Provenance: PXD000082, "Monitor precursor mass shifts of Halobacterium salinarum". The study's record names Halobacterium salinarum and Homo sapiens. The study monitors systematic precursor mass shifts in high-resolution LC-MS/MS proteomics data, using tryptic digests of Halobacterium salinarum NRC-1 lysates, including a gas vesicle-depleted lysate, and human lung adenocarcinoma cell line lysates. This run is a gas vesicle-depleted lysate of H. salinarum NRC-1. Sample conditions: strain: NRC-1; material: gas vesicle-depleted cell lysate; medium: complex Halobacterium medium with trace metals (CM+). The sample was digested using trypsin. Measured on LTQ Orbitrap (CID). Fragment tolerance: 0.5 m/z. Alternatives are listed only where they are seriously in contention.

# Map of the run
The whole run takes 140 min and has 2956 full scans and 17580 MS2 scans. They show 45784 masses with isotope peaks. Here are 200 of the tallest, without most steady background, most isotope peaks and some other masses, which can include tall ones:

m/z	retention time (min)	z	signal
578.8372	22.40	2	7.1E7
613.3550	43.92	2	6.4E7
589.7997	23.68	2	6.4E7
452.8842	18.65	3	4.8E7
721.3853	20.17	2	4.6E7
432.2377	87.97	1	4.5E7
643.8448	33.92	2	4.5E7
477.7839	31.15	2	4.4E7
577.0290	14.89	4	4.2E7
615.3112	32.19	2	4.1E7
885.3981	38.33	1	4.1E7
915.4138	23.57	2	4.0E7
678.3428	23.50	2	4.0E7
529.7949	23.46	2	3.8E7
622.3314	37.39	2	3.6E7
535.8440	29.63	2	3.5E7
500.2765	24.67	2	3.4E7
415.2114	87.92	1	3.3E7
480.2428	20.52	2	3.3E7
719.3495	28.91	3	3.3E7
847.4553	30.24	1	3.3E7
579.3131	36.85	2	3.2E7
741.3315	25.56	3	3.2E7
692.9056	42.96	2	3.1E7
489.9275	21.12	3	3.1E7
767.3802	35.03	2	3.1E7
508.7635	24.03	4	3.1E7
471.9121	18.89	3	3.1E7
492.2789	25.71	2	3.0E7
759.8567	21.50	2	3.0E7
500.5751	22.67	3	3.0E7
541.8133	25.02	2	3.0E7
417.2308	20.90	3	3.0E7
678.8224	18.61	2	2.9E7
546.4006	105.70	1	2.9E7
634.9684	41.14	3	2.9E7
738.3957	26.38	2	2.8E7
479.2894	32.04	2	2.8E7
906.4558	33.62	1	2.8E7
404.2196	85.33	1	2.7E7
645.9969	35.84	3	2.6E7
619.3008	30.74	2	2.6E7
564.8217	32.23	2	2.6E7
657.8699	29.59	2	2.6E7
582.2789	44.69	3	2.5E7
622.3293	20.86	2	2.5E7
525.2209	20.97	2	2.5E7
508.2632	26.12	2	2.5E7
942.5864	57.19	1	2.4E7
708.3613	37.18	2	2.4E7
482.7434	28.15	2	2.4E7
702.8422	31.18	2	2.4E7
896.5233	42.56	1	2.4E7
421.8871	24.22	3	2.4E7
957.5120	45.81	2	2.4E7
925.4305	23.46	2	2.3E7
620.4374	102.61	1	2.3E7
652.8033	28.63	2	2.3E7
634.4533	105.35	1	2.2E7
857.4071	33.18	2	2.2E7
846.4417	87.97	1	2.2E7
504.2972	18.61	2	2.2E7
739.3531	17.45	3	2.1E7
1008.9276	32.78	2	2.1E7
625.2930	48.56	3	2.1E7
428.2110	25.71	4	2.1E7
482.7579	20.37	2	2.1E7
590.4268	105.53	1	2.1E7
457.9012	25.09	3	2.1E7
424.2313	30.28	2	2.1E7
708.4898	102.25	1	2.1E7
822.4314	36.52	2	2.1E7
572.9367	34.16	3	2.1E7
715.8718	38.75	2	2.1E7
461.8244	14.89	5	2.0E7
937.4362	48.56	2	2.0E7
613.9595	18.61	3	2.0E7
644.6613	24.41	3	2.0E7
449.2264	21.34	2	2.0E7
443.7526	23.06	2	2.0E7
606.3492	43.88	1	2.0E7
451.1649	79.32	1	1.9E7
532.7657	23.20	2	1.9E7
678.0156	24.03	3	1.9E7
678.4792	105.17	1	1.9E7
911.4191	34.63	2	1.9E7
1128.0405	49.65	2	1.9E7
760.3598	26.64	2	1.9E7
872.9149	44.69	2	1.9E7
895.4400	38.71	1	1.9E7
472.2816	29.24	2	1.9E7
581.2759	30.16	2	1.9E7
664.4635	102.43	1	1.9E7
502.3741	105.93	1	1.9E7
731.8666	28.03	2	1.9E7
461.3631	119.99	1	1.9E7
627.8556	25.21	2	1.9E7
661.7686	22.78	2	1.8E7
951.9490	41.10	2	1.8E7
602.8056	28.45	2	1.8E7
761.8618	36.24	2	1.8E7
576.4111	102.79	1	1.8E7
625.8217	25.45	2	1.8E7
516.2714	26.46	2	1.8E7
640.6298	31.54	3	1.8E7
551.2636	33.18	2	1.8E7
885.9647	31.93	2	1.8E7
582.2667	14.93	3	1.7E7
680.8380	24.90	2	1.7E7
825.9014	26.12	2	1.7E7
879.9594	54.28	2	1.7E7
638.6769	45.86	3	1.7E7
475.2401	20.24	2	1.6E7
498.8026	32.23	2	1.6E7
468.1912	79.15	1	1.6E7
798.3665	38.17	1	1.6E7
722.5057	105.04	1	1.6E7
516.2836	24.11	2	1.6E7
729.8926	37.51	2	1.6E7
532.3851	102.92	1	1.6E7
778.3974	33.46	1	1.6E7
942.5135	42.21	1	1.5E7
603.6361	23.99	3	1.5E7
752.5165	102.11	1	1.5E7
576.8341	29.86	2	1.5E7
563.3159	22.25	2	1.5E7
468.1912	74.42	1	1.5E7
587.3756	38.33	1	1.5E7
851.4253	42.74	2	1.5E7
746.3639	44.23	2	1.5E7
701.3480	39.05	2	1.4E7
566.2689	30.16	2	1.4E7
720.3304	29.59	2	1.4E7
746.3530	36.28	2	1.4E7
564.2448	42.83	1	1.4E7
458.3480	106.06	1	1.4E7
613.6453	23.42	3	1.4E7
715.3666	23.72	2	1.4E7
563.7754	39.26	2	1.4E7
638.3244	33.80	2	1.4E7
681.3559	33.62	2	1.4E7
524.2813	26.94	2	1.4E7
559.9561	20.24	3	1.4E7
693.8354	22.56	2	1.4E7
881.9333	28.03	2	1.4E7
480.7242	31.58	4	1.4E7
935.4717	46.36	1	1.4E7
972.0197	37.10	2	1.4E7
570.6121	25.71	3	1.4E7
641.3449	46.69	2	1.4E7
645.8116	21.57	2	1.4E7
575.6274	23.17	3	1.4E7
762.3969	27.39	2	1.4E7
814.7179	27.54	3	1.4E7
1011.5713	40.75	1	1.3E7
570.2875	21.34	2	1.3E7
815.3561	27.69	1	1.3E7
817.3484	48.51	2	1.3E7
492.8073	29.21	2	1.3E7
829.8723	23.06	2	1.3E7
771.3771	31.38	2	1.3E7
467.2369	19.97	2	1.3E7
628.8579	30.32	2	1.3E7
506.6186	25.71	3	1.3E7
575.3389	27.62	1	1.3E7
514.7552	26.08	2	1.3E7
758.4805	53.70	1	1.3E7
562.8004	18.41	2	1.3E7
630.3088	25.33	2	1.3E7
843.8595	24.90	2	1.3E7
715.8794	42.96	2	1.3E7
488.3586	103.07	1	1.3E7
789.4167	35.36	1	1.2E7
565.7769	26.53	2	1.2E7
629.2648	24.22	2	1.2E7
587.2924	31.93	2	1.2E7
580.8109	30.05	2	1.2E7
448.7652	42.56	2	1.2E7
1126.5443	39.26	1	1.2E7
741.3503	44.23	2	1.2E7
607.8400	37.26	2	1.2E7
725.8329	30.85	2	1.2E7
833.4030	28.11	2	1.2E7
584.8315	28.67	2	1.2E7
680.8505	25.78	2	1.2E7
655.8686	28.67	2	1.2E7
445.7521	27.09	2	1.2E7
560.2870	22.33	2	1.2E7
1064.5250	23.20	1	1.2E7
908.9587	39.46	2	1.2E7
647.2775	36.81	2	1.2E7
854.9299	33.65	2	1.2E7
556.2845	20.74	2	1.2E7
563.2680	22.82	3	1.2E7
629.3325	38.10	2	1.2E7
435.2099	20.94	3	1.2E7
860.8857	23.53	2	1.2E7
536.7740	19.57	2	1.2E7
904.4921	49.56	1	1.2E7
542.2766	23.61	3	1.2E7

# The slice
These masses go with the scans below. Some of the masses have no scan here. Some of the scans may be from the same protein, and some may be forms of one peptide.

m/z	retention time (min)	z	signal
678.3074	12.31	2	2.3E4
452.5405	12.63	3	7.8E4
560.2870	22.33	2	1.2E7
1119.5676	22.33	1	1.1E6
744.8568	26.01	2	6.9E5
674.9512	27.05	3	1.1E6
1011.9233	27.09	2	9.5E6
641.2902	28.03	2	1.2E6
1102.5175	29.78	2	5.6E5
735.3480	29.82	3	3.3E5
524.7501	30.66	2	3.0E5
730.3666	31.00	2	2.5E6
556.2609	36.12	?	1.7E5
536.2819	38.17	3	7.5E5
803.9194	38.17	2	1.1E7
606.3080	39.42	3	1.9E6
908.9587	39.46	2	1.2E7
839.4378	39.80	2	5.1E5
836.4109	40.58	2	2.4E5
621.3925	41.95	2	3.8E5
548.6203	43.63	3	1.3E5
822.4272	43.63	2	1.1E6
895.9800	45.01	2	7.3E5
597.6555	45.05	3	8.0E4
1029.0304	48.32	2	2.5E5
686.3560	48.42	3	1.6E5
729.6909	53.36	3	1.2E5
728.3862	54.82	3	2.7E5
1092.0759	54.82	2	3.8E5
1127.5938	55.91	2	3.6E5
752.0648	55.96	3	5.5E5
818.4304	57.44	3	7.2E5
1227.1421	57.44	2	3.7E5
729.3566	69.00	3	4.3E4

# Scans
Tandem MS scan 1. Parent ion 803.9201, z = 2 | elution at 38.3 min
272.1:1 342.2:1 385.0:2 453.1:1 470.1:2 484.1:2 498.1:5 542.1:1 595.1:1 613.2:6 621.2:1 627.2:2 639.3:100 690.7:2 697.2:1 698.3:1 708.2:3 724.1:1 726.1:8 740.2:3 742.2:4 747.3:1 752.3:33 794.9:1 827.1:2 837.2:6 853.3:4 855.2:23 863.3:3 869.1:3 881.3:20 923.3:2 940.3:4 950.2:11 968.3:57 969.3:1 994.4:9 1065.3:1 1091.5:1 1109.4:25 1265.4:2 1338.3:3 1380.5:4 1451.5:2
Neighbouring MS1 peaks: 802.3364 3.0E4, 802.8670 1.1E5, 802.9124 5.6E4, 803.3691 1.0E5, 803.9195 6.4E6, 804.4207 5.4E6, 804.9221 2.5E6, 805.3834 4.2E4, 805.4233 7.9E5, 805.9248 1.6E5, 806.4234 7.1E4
Top hit: ILDGVDLEIPSGEIH [99%]
From: ABC transporter, ATP-binding protein (yurY, Q9HRV7)
Explained peaks: 470.1 [a5], 498.1 [b5], 542.1 [y5], 595.1 [b6-H2O], 613.2 [b6], 639.3 [y6], 708.2 [b7-H2O], 726.1 [b7], 752.3 [y7], 837.2 [b8-H2O], 855.2 [b8], 863.3 [y8-H2O], 881.3 [y8], 940.3 [a9], 950.2 [b9-H2O], 968.3 [b9], 969.3 [b9 isotope], 994.4 [y9], 1109.4 [y10], 1265.4 [y12], 1380.5 [y13], 1451.5 [b14]

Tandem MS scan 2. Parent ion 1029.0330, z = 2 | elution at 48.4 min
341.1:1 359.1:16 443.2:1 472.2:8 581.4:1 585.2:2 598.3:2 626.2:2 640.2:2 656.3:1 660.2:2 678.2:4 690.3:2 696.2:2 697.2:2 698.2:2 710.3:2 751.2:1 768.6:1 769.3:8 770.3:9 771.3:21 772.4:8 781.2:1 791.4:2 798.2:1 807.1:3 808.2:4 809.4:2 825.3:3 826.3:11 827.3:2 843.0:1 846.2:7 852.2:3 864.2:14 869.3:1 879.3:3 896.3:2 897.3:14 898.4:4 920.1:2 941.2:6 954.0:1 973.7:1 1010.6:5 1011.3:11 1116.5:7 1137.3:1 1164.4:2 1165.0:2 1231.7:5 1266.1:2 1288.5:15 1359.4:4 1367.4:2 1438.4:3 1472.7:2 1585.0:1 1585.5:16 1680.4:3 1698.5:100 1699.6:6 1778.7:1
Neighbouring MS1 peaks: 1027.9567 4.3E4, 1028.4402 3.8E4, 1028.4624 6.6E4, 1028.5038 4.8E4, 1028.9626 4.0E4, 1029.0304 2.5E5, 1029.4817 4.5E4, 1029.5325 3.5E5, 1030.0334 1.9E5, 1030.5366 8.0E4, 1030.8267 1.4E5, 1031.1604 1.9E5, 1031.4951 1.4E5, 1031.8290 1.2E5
Top hit: DAIDAVLAGDPVETAFLPSR [99%]
From: Redoxin domain protein (VNG_0711C, Q9HRG4)
Explained peaks: 359.1 [y3], 472.2 [y4], 690.3 [y6], 698.2 [b7], 769.3 [b8], 791.4 [y7], 808.2 [b9-H2O], 809.4 [b9-H2O isotope], 826.3 [b9], 827.3 [b9 isotope], 879.3 [y17^2], 941.2 [b10], 1116.5 [y10], 1231.7 [y11], 1288.5 [y12], 1359.4 [y13], 1438.4 [b15], 1472.7 [y14], 1585.5 [b16], 1698.5 [b17], 1699.6 [b17 isotope]

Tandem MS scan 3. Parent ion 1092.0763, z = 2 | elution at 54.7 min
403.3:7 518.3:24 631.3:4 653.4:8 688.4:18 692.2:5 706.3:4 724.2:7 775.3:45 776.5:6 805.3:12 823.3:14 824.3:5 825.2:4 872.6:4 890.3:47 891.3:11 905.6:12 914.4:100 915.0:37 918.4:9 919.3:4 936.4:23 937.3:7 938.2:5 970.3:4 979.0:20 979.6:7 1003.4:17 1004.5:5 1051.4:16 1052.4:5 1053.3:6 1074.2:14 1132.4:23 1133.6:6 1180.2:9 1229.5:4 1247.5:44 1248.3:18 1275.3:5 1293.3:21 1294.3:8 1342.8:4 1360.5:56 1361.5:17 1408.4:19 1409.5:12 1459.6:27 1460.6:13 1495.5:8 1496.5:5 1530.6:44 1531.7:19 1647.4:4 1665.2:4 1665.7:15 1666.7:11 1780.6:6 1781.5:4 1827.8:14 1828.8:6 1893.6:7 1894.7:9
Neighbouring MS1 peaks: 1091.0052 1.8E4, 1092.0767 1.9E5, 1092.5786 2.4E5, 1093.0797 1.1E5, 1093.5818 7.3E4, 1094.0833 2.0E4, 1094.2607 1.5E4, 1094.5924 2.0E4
Top hit: ILEPSIAVLDEIDSGLDIDR [99%]
From: ABC transporter, ATP-binding protein (yurY, Q9HRV7)
Explained peaks: 403.3 [y3], 518.3 [y4], 631.3 [y5], 653.4 [b6], 688.4 [y6], 706.3 [b7-H2O], 724.2 [b7], 775.3 [y7], 776.5 [y7 isotope], 805.3 [b8-H2O], 823.3 [b8], 824.3 [b8 isotope], 890.3 [y8], 891.3 [y8 isotope], 905.6 [y17-H2O^2], 914.4 [y17^2], 918.4 [b9-H2O], 919.3 [b9-H2O isotope], 936.4 [b9], 937.3 [b9 isotope], 979.0 [y18^2], 1003.4 [y9], 1004.5 [y9 isotope], 1051.4 [b10], 1052.4 [b10 isotope], 1132.4 [y10], 1229.5 [y11-H2O], 1247.5 [y11], 1248.3 [y11 isotope], 1360.5 [y12], 1361.5 [y12 isotope], 1408.4 [b13], 1409.5 [b13 isotope], 1459.6 [y13], 1460.6 [y13 isotope], 1495.5 [b14], 1496.5 [b14 isotope], 1530.6 [y14], 1531.7 [y14 isotope], 1665.7 [b16], 1666.7 [b16 isotope], 1780.6 [b17], 1781.5 [b17 isotope], 1827.8 [y17], 1828.8 [y17 isotope]

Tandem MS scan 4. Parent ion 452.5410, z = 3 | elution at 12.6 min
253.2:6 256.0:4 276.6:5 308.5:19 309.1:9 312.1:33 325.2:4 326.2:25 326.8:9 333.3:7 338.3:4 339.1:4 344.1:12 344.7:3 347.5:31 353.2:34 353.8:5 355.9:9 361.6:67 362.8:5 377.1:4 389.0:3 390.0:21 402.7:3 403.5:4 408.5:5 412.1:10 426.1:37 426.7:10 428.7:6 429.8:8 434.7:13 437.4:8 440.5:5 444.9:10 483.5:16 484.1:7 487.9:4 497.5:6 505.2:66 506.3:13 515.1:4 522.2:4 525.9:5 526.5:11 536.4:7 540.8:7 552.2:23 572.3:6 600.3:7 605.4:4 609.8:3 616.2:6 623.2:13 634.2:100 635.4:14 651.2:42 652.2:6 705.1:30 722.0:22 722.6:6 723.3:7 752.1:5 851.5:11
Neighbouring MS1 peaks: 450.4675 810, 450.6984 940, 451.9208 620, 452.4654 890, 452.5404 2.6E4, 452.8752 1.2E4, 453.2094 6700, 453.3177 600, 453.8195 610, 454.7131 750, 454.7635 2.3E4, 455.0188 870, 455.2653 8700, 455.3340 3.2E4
Top hit: DVHAEVAEDGGEK [99%]
From: ABC transporter, ATP-binding protein (yurY, Q9HRV7)
Explained peaks: 326.2 [b6^2], 344.1 [y7-H2O^2], 353.2 [y7^2], 361.6 [b7^2], 390.0 [y4], 402.7 [y8^2], 426.1 [b8^2], 483.5 [b9^2], 505.2 [y5], 506.3 [y5 isotope], 540.8 [b11^2], 552.2 [b5], 634.2 [y6], 635.4 [y6 isotope], 651.2 [b6], 652.2 [b6 isotope], 705.1 [y7]

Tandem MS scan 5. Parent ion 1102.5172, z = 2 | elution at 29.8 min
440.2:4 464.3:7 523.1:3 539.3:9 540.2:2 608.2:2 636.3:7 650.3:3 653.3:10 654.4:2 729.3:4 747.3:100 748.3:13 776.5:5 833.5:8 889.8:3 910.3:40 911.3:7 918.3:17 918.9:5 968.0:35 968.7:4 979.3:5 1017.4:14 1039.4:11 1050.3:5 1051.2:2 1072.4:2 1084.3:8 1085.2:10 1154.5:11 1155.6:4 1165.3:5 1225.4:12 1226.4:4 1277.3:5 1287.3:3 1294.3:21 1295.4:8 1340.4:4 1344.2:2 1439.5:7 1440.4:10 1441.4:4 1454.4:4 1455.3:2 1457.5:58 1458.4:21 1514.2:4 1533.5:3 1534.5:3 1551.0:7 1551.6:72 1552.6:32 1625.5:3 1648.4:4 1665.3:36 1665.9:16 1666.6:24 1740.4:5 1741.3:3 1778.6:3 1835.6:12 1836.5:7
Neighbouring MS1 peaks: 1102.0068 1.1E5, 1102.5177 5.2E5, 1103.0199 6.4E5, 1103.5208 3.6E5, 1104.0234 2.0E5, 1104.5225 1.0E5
Top hit: VAVVGINPNDADEYPADSMAR [99%]
From: Redoxin domain protein (VNG_0711C, Q9HRG4)
Explained peaks: 464.3 [y4], 539.3 [b6], 540.2 [b6 isotope], 636.3 [b7-NH3], 650.3 [y6], 653.3 [b7], 654.4 [b7 isotope], 729.3 [y7-H2O], 747.3 [y7], 748.3 [y7 isotope], 776.5 [y14^2], 833.5 [y15^2], 889.8 [y16^2], 910.3 [y8], 911.3 [y8 isotope], 918.3 [y17^2], 968.0 [y18^2], 979.3 [b10], 1017.4 [y19^2], 1039.4 [y9], 1154.5 [y10], 1155.6 [y10 isotope], 1165.3 [b12], 1225.4 [y11], 1226.4 [y11 isotope], 1294.3 [b13], 1295.4 [b13 isotope], 1340.4 [y12], 1439.5 [b14-H2O], 1440.4 [b14-NH3], 1441.4 [b14-NH3 isotope], 1454.4 [y13], 1455.3 [y13 isotope], 1457.5 [b14], 1458.4 [b14 isotope], 1533.5 [y14-H2O], 1534.5 [y14-NH3], 1551.6 [y14], 1552.6 [y14 isotope], 1665.3 [y15], 1778.6 [y16], 1835.6 [y17], 1836.5 [y17 isotope]

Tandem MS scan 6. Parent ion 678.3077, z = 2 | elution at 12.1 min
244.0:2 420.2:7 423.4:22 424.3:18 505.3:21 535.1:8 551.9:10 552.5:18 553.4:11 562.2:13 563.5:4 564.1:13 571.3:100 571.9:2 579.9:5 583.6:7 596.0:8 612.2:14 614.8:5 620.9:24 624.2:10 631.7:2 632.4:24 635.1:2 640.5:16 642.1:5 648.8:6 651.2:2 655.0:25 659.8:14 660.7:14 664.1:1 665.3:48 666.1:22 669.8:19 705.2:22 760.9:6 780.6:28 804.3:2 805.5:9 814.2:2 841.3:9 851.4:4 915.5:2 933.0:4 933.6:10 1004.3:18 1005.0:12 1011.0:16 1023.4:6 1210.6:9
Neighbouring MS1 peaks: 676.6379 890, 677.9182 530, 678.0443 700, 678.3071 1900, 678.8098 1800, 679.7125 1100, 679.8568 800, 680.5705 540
Same neutral mass as scan 4, in a different charge state and at about the same time. Shared peaks include that scan's b5, y5 and y7.
Top hit: DVHAEVAEDGGEK [99%]
From: ABC transporter, ATP-binding protein (yurY, Q9HRV7)
Explained peaks: 423.4 [b4], 505.3 [y5], 552.5 [b5], 571.3 [y11^2], 620.9 [y12^2], 705.2 [y7], 851.4 [b8], 915.5 [y9-H2O], 933.6 [y9], 1023.4 [b10]

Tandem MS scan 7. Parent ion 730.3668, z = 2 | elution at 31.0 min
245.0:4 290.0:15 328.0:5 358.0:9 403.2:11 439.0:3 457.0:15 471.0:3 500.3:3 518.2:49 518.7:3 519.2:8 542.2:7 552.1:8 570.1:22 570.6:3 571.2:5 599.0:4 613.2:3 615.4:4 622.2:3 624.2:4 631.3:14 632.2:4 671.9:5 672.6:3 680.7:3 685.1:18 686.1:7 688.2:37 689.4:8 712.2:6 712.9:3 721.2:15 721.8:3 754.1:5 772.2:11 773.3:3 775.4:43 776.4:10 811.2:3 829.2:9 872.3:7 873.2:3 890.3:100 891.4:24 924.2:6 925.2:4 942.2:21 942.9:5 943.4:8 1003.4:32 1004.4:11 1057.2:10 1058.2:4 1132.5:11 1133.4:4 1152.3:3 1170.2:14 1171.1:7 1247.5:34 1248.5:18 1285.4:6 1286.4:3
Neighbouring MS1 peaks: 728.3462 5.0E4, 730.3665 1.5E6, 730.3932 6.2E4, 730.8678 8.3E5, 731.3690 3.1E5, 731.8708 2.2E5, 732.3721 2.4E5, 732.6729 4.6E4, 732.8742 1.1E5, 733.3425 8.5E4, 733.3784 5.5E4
Compared with scan 3, this peptide measures about 723.42 Da lighter. Recurring here: scan 3's y4, y5, y6, y7, y8, y9, y10 and y11. Moved by the same mass: scan 3's b10 to 328.0 (b3 here), b13 to 685.1 (b6 here), b14 to 772.2 (b7 here), b16 to 942.2 (b9 here), b17 to 1057.2 (b10 here).
Top hit: VLDEIDSGLDIDR [99%]
From: ABC transporter, ATP-binding protein (yurY, Q9HRV7)
Explained peaks: 290.0 [y2], 328.0 [b3], 403.2 [y3], 439.0 [b4-H2O], 457.0 [b4], 500.3 [y4-H2O], 518.2 [y4], 542.2 [a5], 552.1 [b5-H2O], 570.1 [b5], 613.2 [y5-H2O], 624.2 [y11^2], 631.3 [y5], 632.2 [y5 isotope], 680.7 [y12^2], 685.1 [b6], 686.1 [b6 isotope], 688.2 [y6], 689.4 [y6 isotope], 721.2 [precursor-H2O^2], 754.1 [b7-H2O], 772.2 [b7], 773.3 [b7 isotope], 775.4 [y7], 776.4 [y7 isotope], 811.2 [b8-H2O], 829.2 [b8], 872.3 [y8-H2O], 890.3 [y8], 891.4 [y8 isotope], 942.2 [b9], 1003.4 [y9], 1004.4 [y9 isotope], 1057.2 [b10], 1058.2 [b10 isotope], 1132.5 [y10], 1133.4 [y10 isotope], 1152.3 [b11-H2O], 1170.2 [b11], 1171.1 [b11 isotope], 1247.5 [y11], 1248.5 [y11 isotope], 1285.4 [b12], 1286.4 [b12 isotope]

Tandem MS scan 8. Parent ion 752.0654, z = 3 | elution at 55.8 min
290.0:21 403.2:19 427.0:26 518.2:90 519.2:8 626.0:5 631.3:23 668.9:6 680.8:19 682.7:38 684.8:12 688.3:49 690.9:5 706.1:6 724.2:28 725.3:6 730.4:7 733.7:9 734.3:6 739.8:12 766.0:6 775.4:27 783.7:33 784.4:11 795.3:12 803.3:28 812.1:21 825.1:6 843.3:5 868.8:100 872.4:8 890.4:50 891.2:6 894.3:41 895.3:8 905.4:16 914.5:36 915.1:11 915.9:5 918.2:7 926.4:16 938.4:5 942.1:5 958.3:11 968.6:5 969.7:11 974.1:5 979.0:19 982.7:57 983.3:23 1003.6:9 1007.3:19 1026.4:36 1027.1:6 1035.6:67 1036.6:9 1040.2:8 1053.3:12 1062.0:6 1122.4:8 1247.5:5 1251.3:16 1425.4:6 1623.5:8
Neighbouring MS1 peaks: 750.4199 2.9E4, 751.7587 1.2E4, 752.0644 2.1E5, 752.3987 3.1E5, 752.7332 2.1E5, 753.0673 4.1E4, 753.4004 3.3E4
Relative to scan 3, the neutral mass is about 71.04 Da heavier. The peaks in common include that scan's y5, y6, y7, y8, y9, y11, y17^2 and y18^2. Moved by the same mass: scan 3's b6 to 724.2 (b7 here), b7 to 795.3 (b8 here), b8 to 894.3 (b9 here), b10 to 1122.4 (b11 here).
Top hit: AILEPSIAVLDEIDSGLDIDR [99%]
From: ABC transporter, ATP-binding protein (yurY, Q9HRV7)
Explained peaks: 290.0 [y2], 403.2 [y3], 427.0 [b4], 518.2 [y4], 519.2 [y4 isotope], 631.3 [y5], 680.8 [y12^2], 682.7 [b13^2], 688.3 [y6], 724.2 [b7], 725.3 [b7 isotope], 730.4 [y13^2], 766.0 [y14^2], 775.4 [y7], 783.7 [b15^2], 795.3 [b8], 803.3 [b16-H2O^2], 868.8 [b17^2], 872.4 [y8-H2O], 890.4 [y8], 891.2 [y8 isotope], 894.3 [b9], 895.3 [b9 isotope], 905.4 [y17-H2O^2], 914.5 [y17^2], 926.4 [b18^2], 974.1 [b19-H2O^2], 979.0 [y18^2], 982.7 [b19^2], 1003.6 [y9], 1026.4 [y19-H2O^2], 1035.6 [y19^2], 1122.4 [b11], 1247.5 [y11], 1623.5 [b16]

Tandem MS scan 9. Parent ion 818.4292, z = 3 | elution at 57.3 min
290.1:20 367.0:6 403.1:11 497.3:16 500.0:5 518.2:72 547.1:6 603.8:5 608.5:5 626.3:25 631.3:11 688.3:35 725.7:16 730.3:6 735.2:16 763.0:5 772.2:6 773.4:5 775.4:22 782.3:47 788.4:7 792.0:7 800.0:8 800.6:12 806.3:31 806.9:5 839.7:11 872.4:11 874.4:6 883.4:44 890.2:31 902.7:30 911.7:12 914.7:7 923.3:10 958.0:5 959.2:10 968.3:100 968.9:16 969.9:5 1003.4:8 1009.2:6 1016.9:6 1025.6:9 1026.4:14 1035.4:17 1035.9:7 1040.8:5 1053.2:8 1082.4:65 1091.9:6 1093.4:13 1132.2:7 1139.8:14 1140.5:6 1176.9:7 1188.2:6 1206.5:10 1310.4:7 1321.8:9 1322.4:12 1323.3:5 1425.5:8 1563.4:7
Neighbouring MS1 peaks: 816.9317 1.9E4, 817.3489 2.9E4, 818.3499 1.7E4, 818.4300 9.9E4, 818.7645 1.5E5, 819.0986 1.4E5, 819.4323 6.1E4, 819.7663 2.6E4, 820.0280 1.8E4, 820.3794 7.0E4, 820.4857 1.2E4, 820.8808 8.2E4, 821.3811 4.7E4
Compared with scan 8, this peptide measures about 199.09 Da heavier. The peaks in common include scan 8's y5, y6, y7, y8, y9, y13^2, y17^2 and y19^2. Shifted by that mass, divided by the ion's charge: that scan's b4 to 626.3 (b6 here), b7 to 923.3 (b9 here), b9 to 1093.4 (b11 here), b11 to 1321.8 (b13 here), b13^2 to 782.3 (b15^2 here).
Top hit: QAAILEPSIAVLDEIDSGLDIDR [99%]
From: ABC transporter, ATP-binding protein (yurY, Q9HRV7)
Explained peaks: 290.1 [y2], 403.1 [y3], 497.3 [b5], 518.2 [y4], 603.8 [b12^2], 626.3 [b6], 631.3 [y5], 688.3 [y6], 725.7 [b14^2], 730.3 [y13^2], 773.4 [b15-H2O^2], 775.4 [y7], 782.3 [b15^2], 839.7 [b16^2], 872.4 [y8-H2O], 874.4 [b17-H2O^2], 883.4 [b17^2], 890.2 [y8], 914.7 [y17^2], 923.3 [b9], 968.3 [b19^2], 1003.4 [y9], 1016.9 [b20-H2O^2], 1026.4 [b20^2 or y19-H2O^2], 1035.4 [y19^2], 1082.4 [b21^2], 1091.9 [y20^2], 1093.4 [b11], 1206.5 [b12], 1321.8 [b13]

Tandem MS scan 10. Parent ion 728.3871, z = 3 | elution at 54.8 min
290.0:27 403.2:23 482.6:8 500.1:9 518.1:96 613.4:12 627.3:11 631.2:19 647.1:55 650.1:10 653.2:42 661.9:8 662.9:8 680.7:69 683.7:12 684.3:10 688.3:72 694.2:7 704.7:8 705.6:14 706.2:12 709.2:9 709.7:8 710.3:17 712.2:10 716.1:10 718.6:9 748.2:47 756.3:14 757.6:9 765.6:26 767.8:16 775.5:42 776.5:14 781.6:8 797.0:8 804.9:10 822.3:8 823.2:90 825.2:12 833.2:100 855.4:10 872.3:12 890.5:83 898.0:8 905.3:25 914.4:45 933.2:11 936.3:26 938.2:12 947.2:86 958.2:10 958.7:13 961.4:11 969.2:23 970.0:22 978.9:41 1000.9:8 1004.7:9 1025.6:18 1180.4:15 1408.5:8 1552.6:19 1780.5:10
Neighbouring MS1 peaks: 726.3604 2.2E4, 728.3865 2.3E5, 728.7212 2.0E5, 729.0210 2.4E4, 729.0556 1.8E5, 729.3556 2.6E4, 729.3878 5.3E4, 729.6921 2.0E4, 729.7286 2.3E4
The same neutral mass as scan 3, in a different charge state and at about the same time. Shared peaks include scan 3's y3, y4, y5, y6, y7, y8, y17^2 and y18^2.
Top hit: ILEPSIAVLDEIDSGLDIDR [99%]
From: ABC transporter, ATP-binding protein (yurY, Q9HRV7)
Explained peaks: 290.0 [y2], 403.2 [y3], 500.1 [y4-H2O], 518.1 [y4], 631.2 [y5], 647.1 [b12^2], 653.2 [b6], 680.7 [y12^2], 688.3 [y6], 704.7 [b13^2], 706.2 [b7-H2O], 748.2 [b14^2], 765.6 [y14^2], 767.8 [b15-H2O^2], 775.5 [y7], 776.5 [y7 isotope], 822.3 [y15^2], 823.2 [b8], 833.2 [b16^2], 872.3 [y8-H2O], 890.5 [y8], 914.4 [y17^2], 936.3 [b9], 947.2 [b18^2], 978.9 [y18^2], 1004.7 [b19^2], 1180.4 [b11], 1408.5 [b13], 1552.6 [b15]

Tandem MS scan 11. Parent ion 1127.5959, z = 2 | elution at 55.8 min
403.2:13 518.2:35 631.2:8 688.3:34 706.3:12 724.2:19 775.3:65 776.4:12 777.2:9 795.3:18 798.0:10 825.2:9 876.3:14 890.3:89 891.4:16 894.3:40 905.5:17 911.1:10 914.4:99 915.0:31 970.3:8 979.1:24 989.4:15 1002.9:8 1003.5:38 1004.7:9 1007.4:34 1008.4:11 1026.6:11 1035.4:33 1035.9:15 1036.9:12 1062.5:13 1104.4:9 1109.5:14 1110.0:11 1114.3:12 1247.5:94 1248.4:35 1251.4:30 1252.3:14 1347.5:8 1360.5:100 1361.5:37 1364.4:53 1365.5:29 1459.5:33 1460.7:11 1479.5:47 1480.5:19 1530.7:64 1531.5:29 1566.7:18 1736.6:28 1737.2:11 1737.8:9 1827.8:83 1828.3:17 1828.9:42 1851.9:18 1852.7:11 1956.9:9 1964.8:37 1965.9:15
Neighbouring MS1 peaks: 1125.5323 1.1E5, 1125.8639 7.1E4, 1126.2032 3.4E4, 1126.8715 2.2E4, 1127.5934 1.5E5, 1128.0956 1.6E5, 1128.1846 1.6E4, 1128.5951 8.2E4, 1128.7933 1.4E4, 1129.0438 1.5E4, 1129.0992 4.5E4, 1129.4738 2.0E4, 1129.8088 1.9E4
Same neutral mass as scan 8, in a different charge state and at about the same time. Shared peaks include scan 8's y6, y7, y8, y9, y11, y17^2, y18^2 and y19^2.
Top hit: AILEPSIAVLDEIDSGLDIDR [99%]
From: ABC transporter, ATP-binding protein (yurY, Q9HRV7)
Explained peaks: 403.2 [y3], 518.2 [y4], 631.2 [y5], 688.3 [y6], 706.3 [b7-H2O], 724.2 [b7], 775.3 [y7], 776.4 [y7 isotope], 795.3 [b8], 876.3 [b9-H2O], 890.3 [y8], 891.4 [y8 isotope], 894.3 [b9], 914.4 [y17^2], 979.1 [y18^2], 989.4 [b10-H2O], 1003.5 [y9], 1004.7 [y9 isotope], 1007.4 [b10], 1008.4 [b10 isotope], 1035.4 [y19^2], 1104.4 [b11-H2O], 1247.5 [y11], 1248.4 [y11 isotope], 1251.4 [b12], 1252.3 [b12 isotope], 1360.5 [y12], 1361.5 [y12 isotope], 1364.4 [b13], 1365.5 [b13 isotope], 1459.5 [y13], 1460.7 [y13 isotope], 1479.5 [b14], 1480.5 [b14 isotope], 1530.7 [y14], 1531.5 [y14 isotope], 1566.7 [b15], 1736.6 [b17], 1827.8 [y17], 1851.9 [b18], 1852.7 [b18 isotope], 1956.9 [y18], 1964.8 [b19], 1965.9 [b19 isotope]

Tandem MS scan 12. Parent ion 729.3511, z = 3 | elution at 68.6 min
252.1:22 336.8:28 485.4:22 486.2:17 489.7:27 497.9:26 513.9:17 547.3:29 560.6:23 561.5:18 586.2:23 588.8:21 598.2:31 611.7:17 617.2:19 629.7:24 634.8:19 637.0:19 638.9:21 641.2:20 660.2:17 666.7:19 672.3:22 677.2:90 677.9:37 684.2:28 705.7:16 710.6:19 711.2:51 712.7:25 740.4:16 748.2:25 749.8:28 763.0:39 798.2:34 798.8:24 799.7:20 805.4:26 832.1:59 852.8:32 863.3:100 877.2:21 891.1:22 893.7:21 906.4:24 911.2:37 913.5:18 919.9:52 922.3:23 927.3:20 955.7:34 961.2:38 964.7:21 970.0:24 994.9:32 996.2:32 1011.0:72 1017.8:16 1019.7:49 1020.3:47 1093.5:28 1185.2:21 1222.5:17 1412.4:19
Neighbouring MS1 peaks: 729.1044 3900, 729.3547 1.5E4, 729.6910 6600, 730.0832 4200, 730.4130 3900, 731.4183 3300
Top hit: VHIMLDGEVVMEGDAELAEK isolated at M+1 [90%]
From: ABC transporter, ATP-binding protein (yurY, Q9HRV7)
Explained peaks: 497.9 [b9^2], 547.3 [b10^2], 660.2 [y6], 677.2 [b12^2], 705.7 [b13^2], 710.6 [y13^2], 748.2 [b7-H2O], 763.0 [b14^2], 798.8 [b15^2], 832.1 [y8], 852.8 [y16^2], 863.3 [b16^2], 877.2 [b8-H2O], 919.9 [b17^2], 955.7 [b18^2], 961.2 [y9], 1011.0 [b19-H2O^2], 1019.7 [b19^2], 1093.5 [b10]

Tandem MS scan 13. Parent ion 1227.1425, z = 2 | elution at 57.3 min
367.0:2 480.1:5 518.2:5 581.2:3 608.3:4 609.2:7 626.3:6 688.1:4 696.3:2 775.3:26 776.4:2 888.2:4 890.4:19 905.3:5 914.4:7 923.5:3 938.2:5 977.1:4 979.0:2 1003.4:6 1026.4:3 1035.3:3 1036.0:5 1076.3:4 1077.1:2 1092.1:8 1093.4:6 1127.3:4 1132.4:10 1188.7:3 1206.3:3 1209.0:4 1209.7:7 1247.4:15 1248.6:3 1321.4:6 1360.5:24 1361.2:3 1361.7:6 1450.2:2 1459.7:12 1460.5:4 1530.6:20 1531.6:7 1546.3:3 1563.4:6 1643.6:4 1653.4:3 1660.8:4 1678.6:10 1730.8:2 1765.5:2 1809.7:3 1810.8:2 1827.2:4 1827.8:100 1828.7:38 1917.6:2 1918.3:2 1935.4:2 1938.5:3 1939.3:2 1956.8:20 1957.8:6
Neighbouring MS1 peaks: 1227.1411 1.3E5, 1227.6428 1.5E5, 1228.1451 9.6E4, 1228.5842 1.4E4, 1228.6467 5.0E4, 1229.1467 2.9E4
The same neutral mass as scan 9, at another charge and at about the same time. Shared peaks include that scan's b11, y4, y6, y7, y8, y9, y17^2 and y20^2.
Top hit: QAAILEPSIAVLDEIDSGLDIDR [99%]
From: ABC transporter, ATP-binding protein (yurY, Q9HRV7)
Explained peaks: 367.0 [b4-NH3], 480.1 [b5-NH3], 518.2 [y4], 608.3 [b6-H2O], 609.2 [b6-NH3], 626.3 [b6], 688.1 [y6], 775.3 [y7], 776.4 [y7 isotope], 890.4 [y8], 905.3 [b9-H2O], 914.4 [y17^2], 923.5 [b9], 979.0 [y18^2], 1003.4 [y9], 1092.1 [y20^2], 1093.4 [b11], 1132.4 [y10], 1247.4 [y11], 1248.6 [y11 isotope], 1360.5 [y12], 1459.7 [y13], 1460.5 [y13 isotope], 1530.6 [y14], 1531.6 [y14 isotope], 1643.6 [y15], 1660.8 [b16-H2O], 1678.6 [b16], 1730.8 [y16], 1809.7 [y17-H2O], 1827.8 [y17], 1828.7 [y17 isotope], 1956.8 [y18], 1957.8 [y18 isotope]

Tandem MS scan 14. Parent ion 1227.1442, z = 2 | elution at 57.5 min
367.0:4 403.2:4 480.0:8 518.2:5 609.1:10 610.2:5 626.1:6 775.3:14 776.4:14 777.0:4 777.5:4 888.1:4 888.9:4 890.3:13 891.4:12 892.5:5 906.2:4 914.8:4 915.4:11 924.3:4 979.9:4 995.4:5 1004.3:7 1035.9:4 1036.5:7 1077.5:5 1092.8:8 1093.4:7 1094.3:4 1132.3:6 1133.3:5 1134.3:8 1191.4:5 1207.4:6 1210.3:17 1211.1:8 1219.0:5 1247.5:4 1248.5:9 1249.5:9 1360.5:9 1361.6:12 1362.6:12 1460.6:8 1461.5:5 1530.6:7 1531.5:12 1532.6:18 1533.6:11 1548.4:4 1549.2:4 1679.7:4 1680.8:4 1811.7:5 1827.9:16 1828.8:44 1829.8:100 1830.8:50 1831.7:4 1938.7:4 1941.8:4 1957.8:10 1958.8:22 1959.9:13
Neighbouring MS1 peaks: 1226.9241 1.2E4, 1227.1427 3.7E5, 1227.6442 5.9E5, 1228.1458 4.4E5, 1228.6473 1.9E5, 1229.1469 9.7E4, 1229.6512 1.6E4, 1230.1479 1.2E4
Same precursor as scan 13 and at about the same time. Recurring here: scan 13's y4, y7, y8, y10, y11, y12, y14 and y17.
Top hit: QAAILEPSIAVLDEIDSGLDIDR [90%]
From: ABC transporter, ATP-binding protein (yurY, Q9HRV7)
Explained peaks: 367.0 [b4-NH3], 403.2 [y3], 480.0 [b5-NH3], 518.2 [y4], 609.1 [b6-NH3], 610.2 [b6-NH3 isotope], 626.1 [b6], 775.3 [y7], 890.3 [y8], 1093.4 [b11], 1094.3 [b11 isotope], 1132.3 [y10], 1133.3 [y10 isotope], 1247.5 [y11], 1360.5 [y12], 1530.6 [y14], 1827.9 [y17]

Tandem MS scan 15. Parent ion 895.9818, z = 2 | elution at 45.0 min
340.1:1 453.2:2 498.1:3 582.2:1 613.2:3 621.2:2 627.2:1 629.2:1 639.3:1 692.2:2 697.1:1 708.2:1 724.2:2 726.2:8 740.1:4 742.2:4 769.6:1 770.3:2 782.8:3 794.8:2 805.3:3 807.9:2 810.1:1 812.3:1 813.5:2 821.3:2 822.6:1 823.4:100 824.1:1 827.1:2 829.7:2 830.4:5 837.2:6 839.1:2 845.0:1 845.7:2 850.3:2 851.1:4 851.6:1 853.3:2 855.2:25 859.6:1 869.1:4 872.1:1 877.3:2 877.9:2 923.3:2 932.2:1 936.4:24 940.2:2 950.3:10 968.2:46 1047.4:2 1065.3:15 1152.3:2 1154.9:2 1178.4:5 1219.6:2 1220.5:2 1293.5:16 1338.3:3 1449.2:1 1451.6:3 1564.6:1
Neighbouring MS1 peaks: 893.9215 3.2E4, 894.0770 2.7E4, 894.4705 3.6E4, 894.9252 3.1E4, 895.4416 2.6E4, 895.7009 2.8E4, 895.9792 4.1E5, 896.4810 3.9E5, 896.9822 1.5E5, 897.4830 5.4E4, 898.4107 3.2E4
Compared with scan 1, this peptide measures about 184.12 Da heavier. Shared peaks include that scan's b5, b6, b8, b9 and b14. Shifted by that mass: that scan's y6 to 823.4 (y8 here), y7 to 936.4 (y9 here), y9 to 1178.4 (y11 here), y10 to 1293.5 (y12 here).
Top hit: ILDGVDLEIPSGEIHAL [99%]
From: ABC transporter, ATP-binding protein (yurY, Q9HRV7)
Explained peaks: 453.2 [y4], 498.1 [b5], 613.2 [b6], 782.8 [y15^2], 794.8 [b15^2], 805.3 [y8-H2O], 823.4 [y8], 837.2 [b8-H2O], 855.2 [b8], 936.4 [y9], 950.3 [b9-H2O], 968.2 [b9], 1065.3 [y10 or b10], 1152.3 [b11], 1178.4 [y11], 1293.5 [y12], 1451.6 [b14]

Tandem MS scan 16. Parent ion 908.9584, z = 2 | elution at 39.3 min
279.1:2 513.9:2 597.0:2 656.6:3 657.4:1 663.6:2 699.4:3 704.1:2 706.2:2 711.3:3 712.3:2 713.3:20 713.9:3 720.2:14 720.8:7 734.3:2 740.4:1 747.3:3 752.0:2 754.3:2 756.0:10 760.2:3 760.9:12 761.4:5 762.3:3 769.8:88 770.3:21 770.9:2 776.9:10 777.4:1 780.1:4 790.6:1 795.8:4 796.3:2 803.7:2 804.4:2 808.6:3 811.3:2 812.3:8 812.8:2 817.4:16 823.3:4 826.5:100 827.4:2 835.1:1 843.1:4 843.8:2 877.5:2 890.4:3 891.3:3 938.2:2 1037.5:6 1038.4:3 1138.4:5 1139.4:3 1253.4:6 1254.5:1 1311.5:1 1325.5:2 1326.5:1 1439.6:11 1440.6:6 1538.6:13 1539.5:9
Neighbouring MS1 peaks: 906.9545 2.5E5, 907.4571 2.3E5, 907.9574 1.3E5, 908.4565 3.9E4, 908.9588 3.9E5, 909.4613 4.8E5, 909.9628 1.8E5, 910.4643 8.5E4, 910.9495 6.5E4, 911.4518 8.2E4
Top hit: IIAGHPAYDVTDGEVLF [99%]
From: ABC transporter, ATP-binding protein (yurY, Q9HRV7)
Explained peaks: 279.1 [y2], 720.2 [b14^2], 760.2 [y14^2], 769.8 [b15^2], 780.1 [y7], 795.8 [y15^2], 817.4 [b16-H2O^2], 823.3 [b8], 826.5 [b16^2], 938.2 [b9], 1037.5 [b10], 1038.4 [b10 isotope], 1138.4 [b11], 1253.4 [b12], 1254.5 [b12 isotope], 1439.6 [b14], 1440.6 [b14 isotope], 1538.6 [b15], 1539.5 [b15 isotope]

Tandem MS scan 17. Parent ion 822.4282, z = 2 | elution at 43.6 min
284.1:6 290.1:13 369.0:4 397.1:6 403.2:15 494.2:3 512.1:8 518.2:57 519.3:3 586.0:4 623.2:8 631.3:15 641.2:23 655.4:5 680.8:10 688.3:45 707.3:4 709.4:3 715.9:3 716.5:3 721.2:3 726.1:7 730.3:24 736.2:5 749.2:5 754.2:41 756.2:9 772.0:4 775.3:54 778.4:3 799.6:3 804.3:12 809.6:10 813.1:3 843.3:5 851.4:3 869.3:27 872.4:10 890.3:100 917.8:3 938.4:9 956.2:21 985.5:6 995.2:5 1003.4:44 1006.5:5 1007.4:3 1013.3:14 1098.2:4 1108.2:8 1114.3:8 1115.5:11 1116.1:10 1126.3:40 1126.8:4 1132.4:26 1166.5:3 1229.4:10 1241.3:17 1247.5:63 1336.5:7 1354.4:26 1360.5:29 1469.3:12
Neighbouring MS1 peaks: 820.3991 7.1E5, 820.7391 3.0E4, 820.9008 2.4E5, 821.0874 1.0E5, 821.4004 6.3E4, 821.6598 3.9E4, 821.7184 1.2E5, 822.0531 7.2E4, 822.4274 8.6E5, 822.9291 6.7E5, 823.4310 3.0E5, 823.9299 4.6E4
Compared with scan 7, this peptide measures about 184.12 Da heavier. The peaks in common include that scan's y5, y6, y7, y8, y9, y10, y11 and y12^2. Shifted by that mass: scan 7's b3 to 512.1 (b5 here), b4 to 641.2 (b6 here), b5 to 754.2 (b7 here), b6 to 869.3 (b8 here), b7 to 956.2 (b9 here).
Top hit: IAVLDEIDSGLDIDR [99%]
From: ABC transporter, ATP-binding protein (yurY, Q9HRV7)
Explained peaks: 284.1 [b3], 290.1 [y2], 369.0 [a4], 397.1 [b4], 403.2 [y3], 494.2 [b5-H2O], 512.1 [b5], 518.2 [y4], 519.3 [y4 isotope], 623.2 [b6-H2O], 631.3 [y5], 641.2 [b6], 680.8 [y12^2], 688.3 [y6], 730.3 [y13^2], 736.2 [b7-H2O], 754.2 [b7], 775.3 [y7], 851.4 [b8-H2O], 869.3 [b8], 872.4 [y8-H2O], 890.3 [y8], 938.4 [b9-H2O], 956.2 [b9], 995.2 [b10-H2O], 1003.4 [y9], 1013.3 [b10], 1114.3 [y10-H2O], 1115.5 [y10-NH3], 1126.3 [b11], 1132.4 [y10], 1229.4 [y11-H2O], 1241.3 [b12], 1247.5 [y11], 1336.5 [b13-H2O], 1354.4 [b13], 1360.5 [y12]

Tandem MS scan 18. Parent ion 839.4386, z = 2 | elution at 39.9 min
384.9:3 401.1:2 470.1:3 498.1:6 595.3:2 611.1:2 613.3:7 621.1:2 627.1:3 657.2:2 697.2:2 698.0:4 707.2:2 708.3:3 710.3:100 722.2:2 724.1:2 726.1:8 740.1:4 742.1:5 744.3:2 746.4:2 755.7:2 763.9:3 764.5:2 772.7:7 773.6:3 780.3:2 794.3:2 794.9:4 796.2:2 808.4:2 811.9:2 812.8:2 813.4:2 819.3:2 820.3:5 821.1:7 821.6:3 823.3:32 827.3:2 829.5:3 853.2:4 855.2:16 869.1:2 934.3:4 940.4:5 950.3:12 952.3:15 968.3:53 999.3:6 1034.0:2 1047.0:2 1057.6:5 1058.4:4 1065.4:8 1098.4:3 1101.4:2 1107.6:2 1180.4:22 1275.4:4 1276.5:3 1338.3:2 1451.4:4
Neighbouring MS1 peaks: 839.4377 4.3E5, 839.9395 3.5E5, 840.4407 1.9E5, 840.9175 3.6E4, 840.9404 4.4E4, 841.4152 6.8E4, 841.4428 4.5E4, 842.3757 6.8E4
Compared with scan 1, this peptide measures about 71.04 Da heavier. Shared peaks include scan 1's b5, b7, b8 and b9. Shifted by that mass: scan 1's y6 to 710.3 (y7 here), y7 to 823.3 (y8 here), y8 to 952.3 (y9 here), y10 to 1180.4 (y11 here).
Top hit: ILDGVDLEIPSGEIHA [99%]
From: ABC transporter, ATP-binding protein (yurY, Q9HRV7)
Explained peaks: 470.1 [a5], 498.1 [b5], 708.3 [b7-H2O], 710.3 [y7], 726.1 [b7], 823.3 [y8], 855.2 [b8], 934.3 [y9-H2O], 940.4 [a9], 950.3 [b9-H2O], 952.3 [y9], 968.3 [b9], 1065.4 [y10 or b10], 1180.4 [y11]

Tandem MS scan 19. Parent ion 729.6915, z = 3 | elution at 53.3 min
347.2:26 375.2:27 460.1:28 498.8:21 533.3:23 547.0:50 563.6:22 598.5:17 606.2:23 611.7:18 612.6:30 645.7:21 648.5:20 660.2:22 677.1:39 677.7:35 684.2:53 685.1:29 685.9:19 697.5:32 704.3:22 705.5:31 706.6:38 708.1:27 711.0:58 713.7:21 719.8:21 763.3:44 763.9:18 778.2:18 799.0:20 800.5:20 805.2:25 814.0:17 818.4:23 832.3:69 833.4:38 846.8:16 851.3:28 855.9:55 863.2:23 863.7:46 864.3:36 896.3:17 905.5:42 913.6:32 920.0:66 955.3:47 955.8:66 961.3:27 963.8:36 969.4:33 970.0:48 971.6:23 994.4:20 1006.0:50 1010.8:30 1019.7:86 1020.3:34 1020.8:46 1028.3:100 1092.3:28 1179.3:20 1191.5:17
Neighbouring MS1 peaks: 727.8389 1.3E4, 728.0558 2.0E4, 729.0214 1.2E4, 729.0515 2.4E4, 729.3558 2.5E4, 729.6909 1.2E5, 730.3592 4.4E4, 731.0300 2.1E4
Top hit: VHIMLDGEVVMEGDAELAEK isolated at M+2 [99%]
From: ABC transporter, ATP-binding protein (yurY, Q9HRV7)
Explained peaks: 347.2 [y3], 460.1 [y4], 547.0 [y10^2], 612.6 [b11^2], 645.7 [y12^2], 660.2 [y6], 677.7 [b12^2], 763.3 [b14^2], 799.0 [b15^2], 832.3 [y8], 833.4 [y8 isotope], 863.7 [b16^2], 920.0 [b17^2], 955.8 [b18^2], 961.3 [y9], 994.4 [b9], 1020.3 [b19^2], 1092.3 [y10], 1191.5 [y11]

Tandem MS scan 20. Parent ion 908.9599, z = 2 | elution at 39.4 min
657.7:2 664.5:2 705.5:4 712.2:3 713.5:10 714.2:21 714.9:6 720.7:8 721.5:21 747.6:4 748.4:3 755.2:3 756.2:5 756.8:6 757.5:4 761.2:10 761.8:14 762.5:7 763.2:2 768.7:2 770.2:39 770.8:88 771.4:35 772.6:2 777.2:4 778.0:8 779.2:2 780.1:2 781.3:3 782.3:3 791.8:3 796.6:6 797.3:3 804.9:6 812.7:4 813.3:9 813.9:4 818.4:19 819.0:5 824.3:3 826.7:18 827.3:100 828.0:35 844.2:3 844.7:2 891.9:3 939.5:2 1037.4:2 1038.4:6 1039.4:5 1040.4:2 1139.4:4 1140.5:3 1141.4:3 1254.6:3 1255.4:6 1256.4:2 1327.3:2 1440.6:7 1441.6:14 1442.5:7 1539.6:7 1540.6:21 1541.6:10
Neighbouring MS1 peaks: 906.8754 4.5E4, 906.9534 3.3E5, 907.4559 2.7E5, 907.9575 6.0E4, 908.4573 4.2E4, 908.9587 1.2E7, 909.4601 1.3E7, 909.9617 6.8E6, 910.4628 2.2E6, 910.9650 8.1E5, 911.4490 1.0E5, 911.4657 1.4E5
Top hit: none found

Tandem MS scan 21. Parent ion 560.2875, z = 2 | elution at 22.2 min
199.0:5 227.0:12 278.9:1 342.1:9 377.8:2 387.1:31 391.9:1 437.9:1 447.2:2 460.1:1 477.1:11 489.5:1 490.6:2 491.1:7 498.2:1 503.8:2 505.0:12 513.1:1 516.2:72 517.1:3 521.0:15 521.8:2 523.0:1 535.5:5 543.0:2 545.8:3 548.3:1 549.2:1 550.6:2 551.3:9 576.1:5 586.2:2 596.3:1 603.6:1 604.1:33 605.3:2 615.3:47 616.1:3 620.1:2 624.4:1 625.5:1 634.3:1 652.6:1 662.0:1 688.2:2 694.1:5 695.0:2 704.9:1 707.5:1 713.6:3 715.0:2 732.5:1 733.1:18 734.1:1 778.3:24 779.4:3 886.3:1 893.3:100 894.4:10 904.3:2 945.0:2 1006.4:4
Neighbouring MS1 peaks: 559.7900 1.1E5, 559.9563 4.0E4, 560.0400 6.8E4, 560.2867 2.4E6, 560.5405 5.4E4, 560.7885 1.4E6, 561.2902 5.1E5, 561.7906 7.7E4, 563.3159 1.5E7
Top hit: ILDYVEPDR [99%]
From: ABC transporter, ATP-binding protein (yurY, Q9HRV7)
Explained peaks: 199.0 [a2], 227.0 [b2], 342.1 [b3], 387.1 [y3], 505.0 [b4], 516.2 [y4], 517.1 [y4 isotope], 551.3 [precursor-H2O^2], 604.1 [b5], 605.3 [b5 isotope], 615.3 [y5], 616.1 [y5 isotope], 733.1 [b6], 734.1 [b6 isotope], 778.3 [y6], 779.4 [y6 isotope], 893.3 [y7], 894.4 [y7 isotope], 1006.4 [y8]

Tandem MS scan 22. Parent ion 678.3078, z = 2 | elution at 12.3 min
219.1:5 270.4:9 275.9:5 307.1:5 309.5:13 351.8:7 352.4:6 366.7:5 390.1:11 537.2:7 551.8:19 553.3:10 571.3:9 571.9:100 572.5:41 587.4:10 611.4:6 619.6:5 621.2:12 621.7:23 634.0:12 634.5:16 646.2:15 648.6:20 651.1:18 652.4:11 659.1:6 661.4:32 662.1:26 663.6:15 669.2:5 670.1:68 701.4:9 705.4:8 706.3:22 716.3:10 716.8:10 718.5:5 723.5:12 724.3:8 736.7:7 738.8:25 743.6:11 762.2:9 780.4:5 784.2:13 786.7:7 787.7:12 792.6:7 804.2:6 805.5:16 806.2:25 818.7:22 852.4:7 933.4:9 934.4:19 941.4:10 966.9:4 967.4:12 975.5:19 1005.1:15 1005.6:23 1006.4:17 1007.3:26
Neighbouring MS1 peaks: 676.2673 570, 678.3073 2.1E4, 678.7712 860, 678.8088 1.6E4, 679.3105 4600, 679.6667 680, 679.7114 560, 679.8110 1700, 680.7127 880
Same neutral mass as scan 4, in a different charge state and at about the same time. Shared peaks include that scan's b6, y4 and y6.
Top hit: DVHAEVAEDGGEK [99%]
From: ABC transporter, ATP-binding protein (yurY, Q9HRV7)
Explained peaks: 275.9 [y2], 390.1 [y4], 571.3 [y11^2], 634.0 [y6], 651.1 [b6], 669.2 [precursor-H2O^2], 670.1 [precursor-NH3^2], 804.2 [y8], 933.4 [y9]

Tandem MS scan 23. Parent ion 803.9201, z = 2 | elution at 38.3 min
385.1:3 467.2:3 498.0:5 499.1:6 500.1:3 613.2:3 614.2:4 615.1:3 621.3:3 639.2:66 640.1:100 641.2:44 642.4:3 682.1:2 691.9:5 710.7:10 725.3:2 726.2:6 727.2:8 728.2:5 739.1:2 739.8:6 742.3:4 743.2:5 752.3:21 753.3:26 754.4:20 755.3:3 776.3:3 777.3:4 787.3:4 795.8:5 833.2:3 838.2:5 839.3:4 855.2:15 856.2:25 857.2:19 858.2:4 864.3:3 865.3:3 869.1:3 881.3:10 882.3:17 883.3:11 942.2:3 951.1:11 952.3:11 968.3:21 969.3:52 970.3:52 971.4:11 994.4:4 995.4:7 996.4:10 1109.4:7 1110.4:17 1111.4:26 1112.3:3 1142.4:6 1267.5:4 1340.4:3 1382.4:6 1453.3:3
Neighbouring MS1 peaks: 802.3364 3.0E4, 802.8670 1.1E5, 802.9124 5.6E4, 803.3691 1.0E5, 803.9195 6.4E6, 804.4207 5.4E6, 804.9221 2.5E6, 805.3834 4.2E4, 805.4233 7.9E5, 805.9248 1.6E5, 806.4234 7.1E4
The same precursor as scan 1 and at about the same time. The peaks in common include that scan's b6, b7, b9, y6, y7, y8, y9 and y10.
Top hit: ILDGVDLEIPSGEIH [70%]
From: ABC transporter, ATP-binding protein (yurY, Q9HRV7), if the peptide is right
Explained peaks: 613.2 [b6], 621.3 [y6-H2O], 639.2 [y6], 726.2 [b7], 752.3 [y7], 881.3 [y8], 968.3 [b9], 994.4 [y9], 1109.4 [y10]

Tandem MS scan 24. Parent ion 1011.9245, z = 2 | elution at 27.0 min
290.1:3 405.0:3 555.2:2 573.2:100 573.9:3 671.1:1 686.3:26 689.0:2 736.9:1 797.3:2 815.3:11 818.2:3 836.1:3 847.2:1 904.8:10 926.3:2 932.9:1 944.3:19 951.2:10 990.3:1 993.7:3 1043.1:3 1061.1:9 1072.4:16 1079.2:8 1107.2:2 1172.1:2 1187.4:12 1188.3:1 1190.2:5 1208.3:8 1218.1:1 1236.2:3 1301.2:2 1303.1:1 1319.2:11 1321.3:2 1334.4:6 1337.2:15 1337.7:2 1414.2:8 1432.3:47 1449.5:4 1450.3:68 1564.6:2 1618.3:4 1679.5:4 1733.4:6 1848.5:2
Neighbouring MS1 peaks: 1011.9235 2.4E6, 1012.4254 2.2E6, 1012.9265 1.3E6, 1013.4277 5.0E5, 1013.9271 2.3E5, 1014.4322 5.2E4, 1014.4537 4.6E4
Top hit: TIEDDDFDGAEELPADDR [99%]
From: ABC transporter, ATP-binding protein (yurY, Q9HRV7)
Explained peaks: 290.1 [y2], 405.0 [y3], 573.2 [y5], 573.9 [b5], 671.1 [b6-H2O], 686.3 [y6], 689.0 [b6], 797.3 [y7-H2O], 815.3 [y7], 818.2 [b7-H2O], 836.1 [b7], 904.8 [y16^2], 944.3 [y8], 951.2 [b8], 990.3 [b9-H2O], 1061.1 [b10-H2O], 1072.4 [y10], 1079.2 [b10], 1187.4 [y11], 1188.3 [y11 isotope], 1190.2 [b11-H2O], 1208.3 [b11], 1319.2 [b12-H2O], 1334.4 [y12], 1337.2 [b12], 1432.3 [b13-H2O], 1449.5 [y13], 1450.3 [b13], 1618.3 [b15], 1679.5 [y15], 1733.4 [b16], 1848.5 [b17]

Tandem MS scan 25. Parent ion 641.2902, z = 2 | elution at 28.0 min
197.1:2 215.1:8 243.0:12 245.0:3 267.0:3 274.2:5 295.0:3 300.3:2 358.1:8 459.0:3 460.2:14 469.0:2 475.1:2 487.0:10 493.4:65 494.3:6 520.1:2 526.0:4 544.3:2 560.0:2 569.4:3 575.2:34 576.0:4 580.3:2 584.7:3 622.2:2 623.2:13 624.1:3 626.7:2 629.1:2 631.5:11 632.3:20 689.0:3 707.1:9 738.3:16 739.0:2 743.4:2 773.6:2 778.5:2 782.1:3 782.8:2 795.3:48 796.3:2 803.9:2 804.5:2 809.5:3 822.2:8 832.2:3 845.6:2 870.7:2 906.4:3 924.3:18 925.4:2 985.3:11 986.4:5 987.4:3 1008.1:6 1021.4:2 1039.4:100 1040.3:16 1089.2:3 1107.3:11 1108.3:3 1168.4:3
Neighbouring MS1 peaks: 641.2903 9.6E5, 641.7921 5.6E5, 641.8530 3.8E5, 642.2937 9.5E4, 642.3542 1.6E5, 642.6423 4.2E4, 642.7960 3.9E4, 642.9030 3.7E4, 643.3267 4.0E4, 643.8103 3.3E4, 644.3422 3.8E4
Top hit: LEDEGYDWVR [99%]
From: ABC transporter, ATP-binding protein (yurY, Q9HRV7)
Explained peaks: 215.1 [a2], 243.0 [b2], 274.2 [y2], 358.1 [b3], 460.2 [y3], 487.0 [b4], 526.0 [b5-H2O], 575.2 [y4], 576.0 [y4 isotope], 584.7 [y9^2], 632.3 [precursor-H2O^2], 707.1 [b6], 738.3 [y5], 795.3 [y6], 796.3 [y6 isotope], 822.2 [b7], 906.4 [y7-H2O], 924.3 [y7], 925.4 [y7 isotope], 1021.4 [y8-H2O], 1039.4 [y8], 1040.3 [y8 isotope], 1107.3 [b9], 1108.3 [b9 isotope], 1168.4 [y9]

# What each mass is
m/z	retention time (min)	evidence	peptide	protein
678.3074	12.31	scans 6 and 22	DVHAEVAEDGGEK	yurY
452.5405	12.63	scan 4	DVHAEVAEDGGEK	yurY
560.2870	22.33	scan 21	ILDYVEPDR	yurY
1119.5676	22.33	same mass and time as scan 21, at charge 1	ILDYVEPDR	yurY
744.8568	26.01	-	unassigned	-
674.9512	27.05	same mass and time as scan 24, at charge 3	TIEDDDFDGAEELPADDR	yurY
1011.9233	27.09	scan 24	TIEDDDFDGAEELPADDR	yurY
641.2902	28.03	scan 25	LEDEGYDWVR	yurY
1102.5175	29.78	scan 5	VAVVGINPNDADEYPADSMAR	Redoxin domain protein (Q9HRG4)
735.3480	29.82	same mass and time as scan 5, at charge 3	VAVVGINPNDADEYPADSMAR	Redoxin domain protein (Q9HRG4)
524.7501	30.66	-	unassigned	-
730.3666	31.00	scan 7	VLDEIDSGLDIDR	yurY
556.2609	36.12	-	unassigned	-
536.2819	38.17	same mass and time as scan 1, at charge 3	ILDGVDLEIPSGEIH	yurY
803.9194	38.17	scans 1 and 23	ILDGVDLEIPSGEIH	yurY
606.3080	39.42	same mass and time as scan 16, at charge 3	IIAGHPAYDVTDGEVLF	yurY
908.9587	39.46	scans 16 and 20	IIAGHPAYDVTDGEVLF	yurY
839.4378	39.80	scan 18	ILDGVDLEIPSGEIHA	yurY
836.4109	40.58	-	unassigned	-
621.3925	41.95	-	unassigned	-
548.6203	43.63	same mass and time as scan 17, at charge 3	IAVLDEIDSGLDIDR	yurY
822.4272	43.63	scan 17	IAVLDEIDSGLDIDR	yurY
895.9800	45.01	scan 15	ILDGVDLEIPSGEIHAL	yurY
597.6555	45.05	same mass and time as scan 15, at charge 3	ILDGVDLEIPSGEIHAL	yurY
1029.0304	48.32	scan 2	DAIDAVLAGDPVETAFLPSR	Redoxin domain protein (Q9HRG4)
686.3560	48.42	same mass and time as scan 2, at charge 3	DAIDAVLAGDPVETAFLPSR	Redoxin domain protein (Q9HRG4)
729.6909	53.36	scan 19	VHIMLDGEVVMEGDAELAEK isolated at M+2	yurY
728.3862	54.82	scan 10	ILEPSIAVLDEIDSGLDIDR	yurY
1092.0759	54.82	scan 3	ILEPSIAVLDEIDSGLDIDR	yurY
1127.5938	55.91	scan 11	AILEPSIAVLDEIDSGLDIDR	yurY
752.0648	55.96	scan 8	AILEPSIAVLDEIDSGLDIDR	yurY
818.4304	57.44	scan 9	QAAILEPSIAVLDEIDSGLDIDR	yurY
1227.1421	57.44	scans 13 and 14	QAAILEPSIAVLDEIDSGLDIDR	yurY
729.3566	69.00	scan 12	VHIMLDGEVVMEGDAELAEK isolated at M+1	yurY

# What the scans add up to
- Scans 1, 3, 4, 6, 7, 8, 9, 10, 11, 12, 13, 14, 15, 16, 17, 18, 19, 21, 22, 24 and 25: 14 peptides of ABC transporter, ATP-binding protein (yurY, Q9HRV7). These scans cover residues 8-37, 51-85, 213-235 and 263-301 of its 308 residues. Scan 23 may belong here too.
- Scans 2 and 5: 2 peptides of Redoxin domain protein (VNG_0711C, Q9HRG4). These scans cover residues 69-89 and 164-183 of its 193 residues.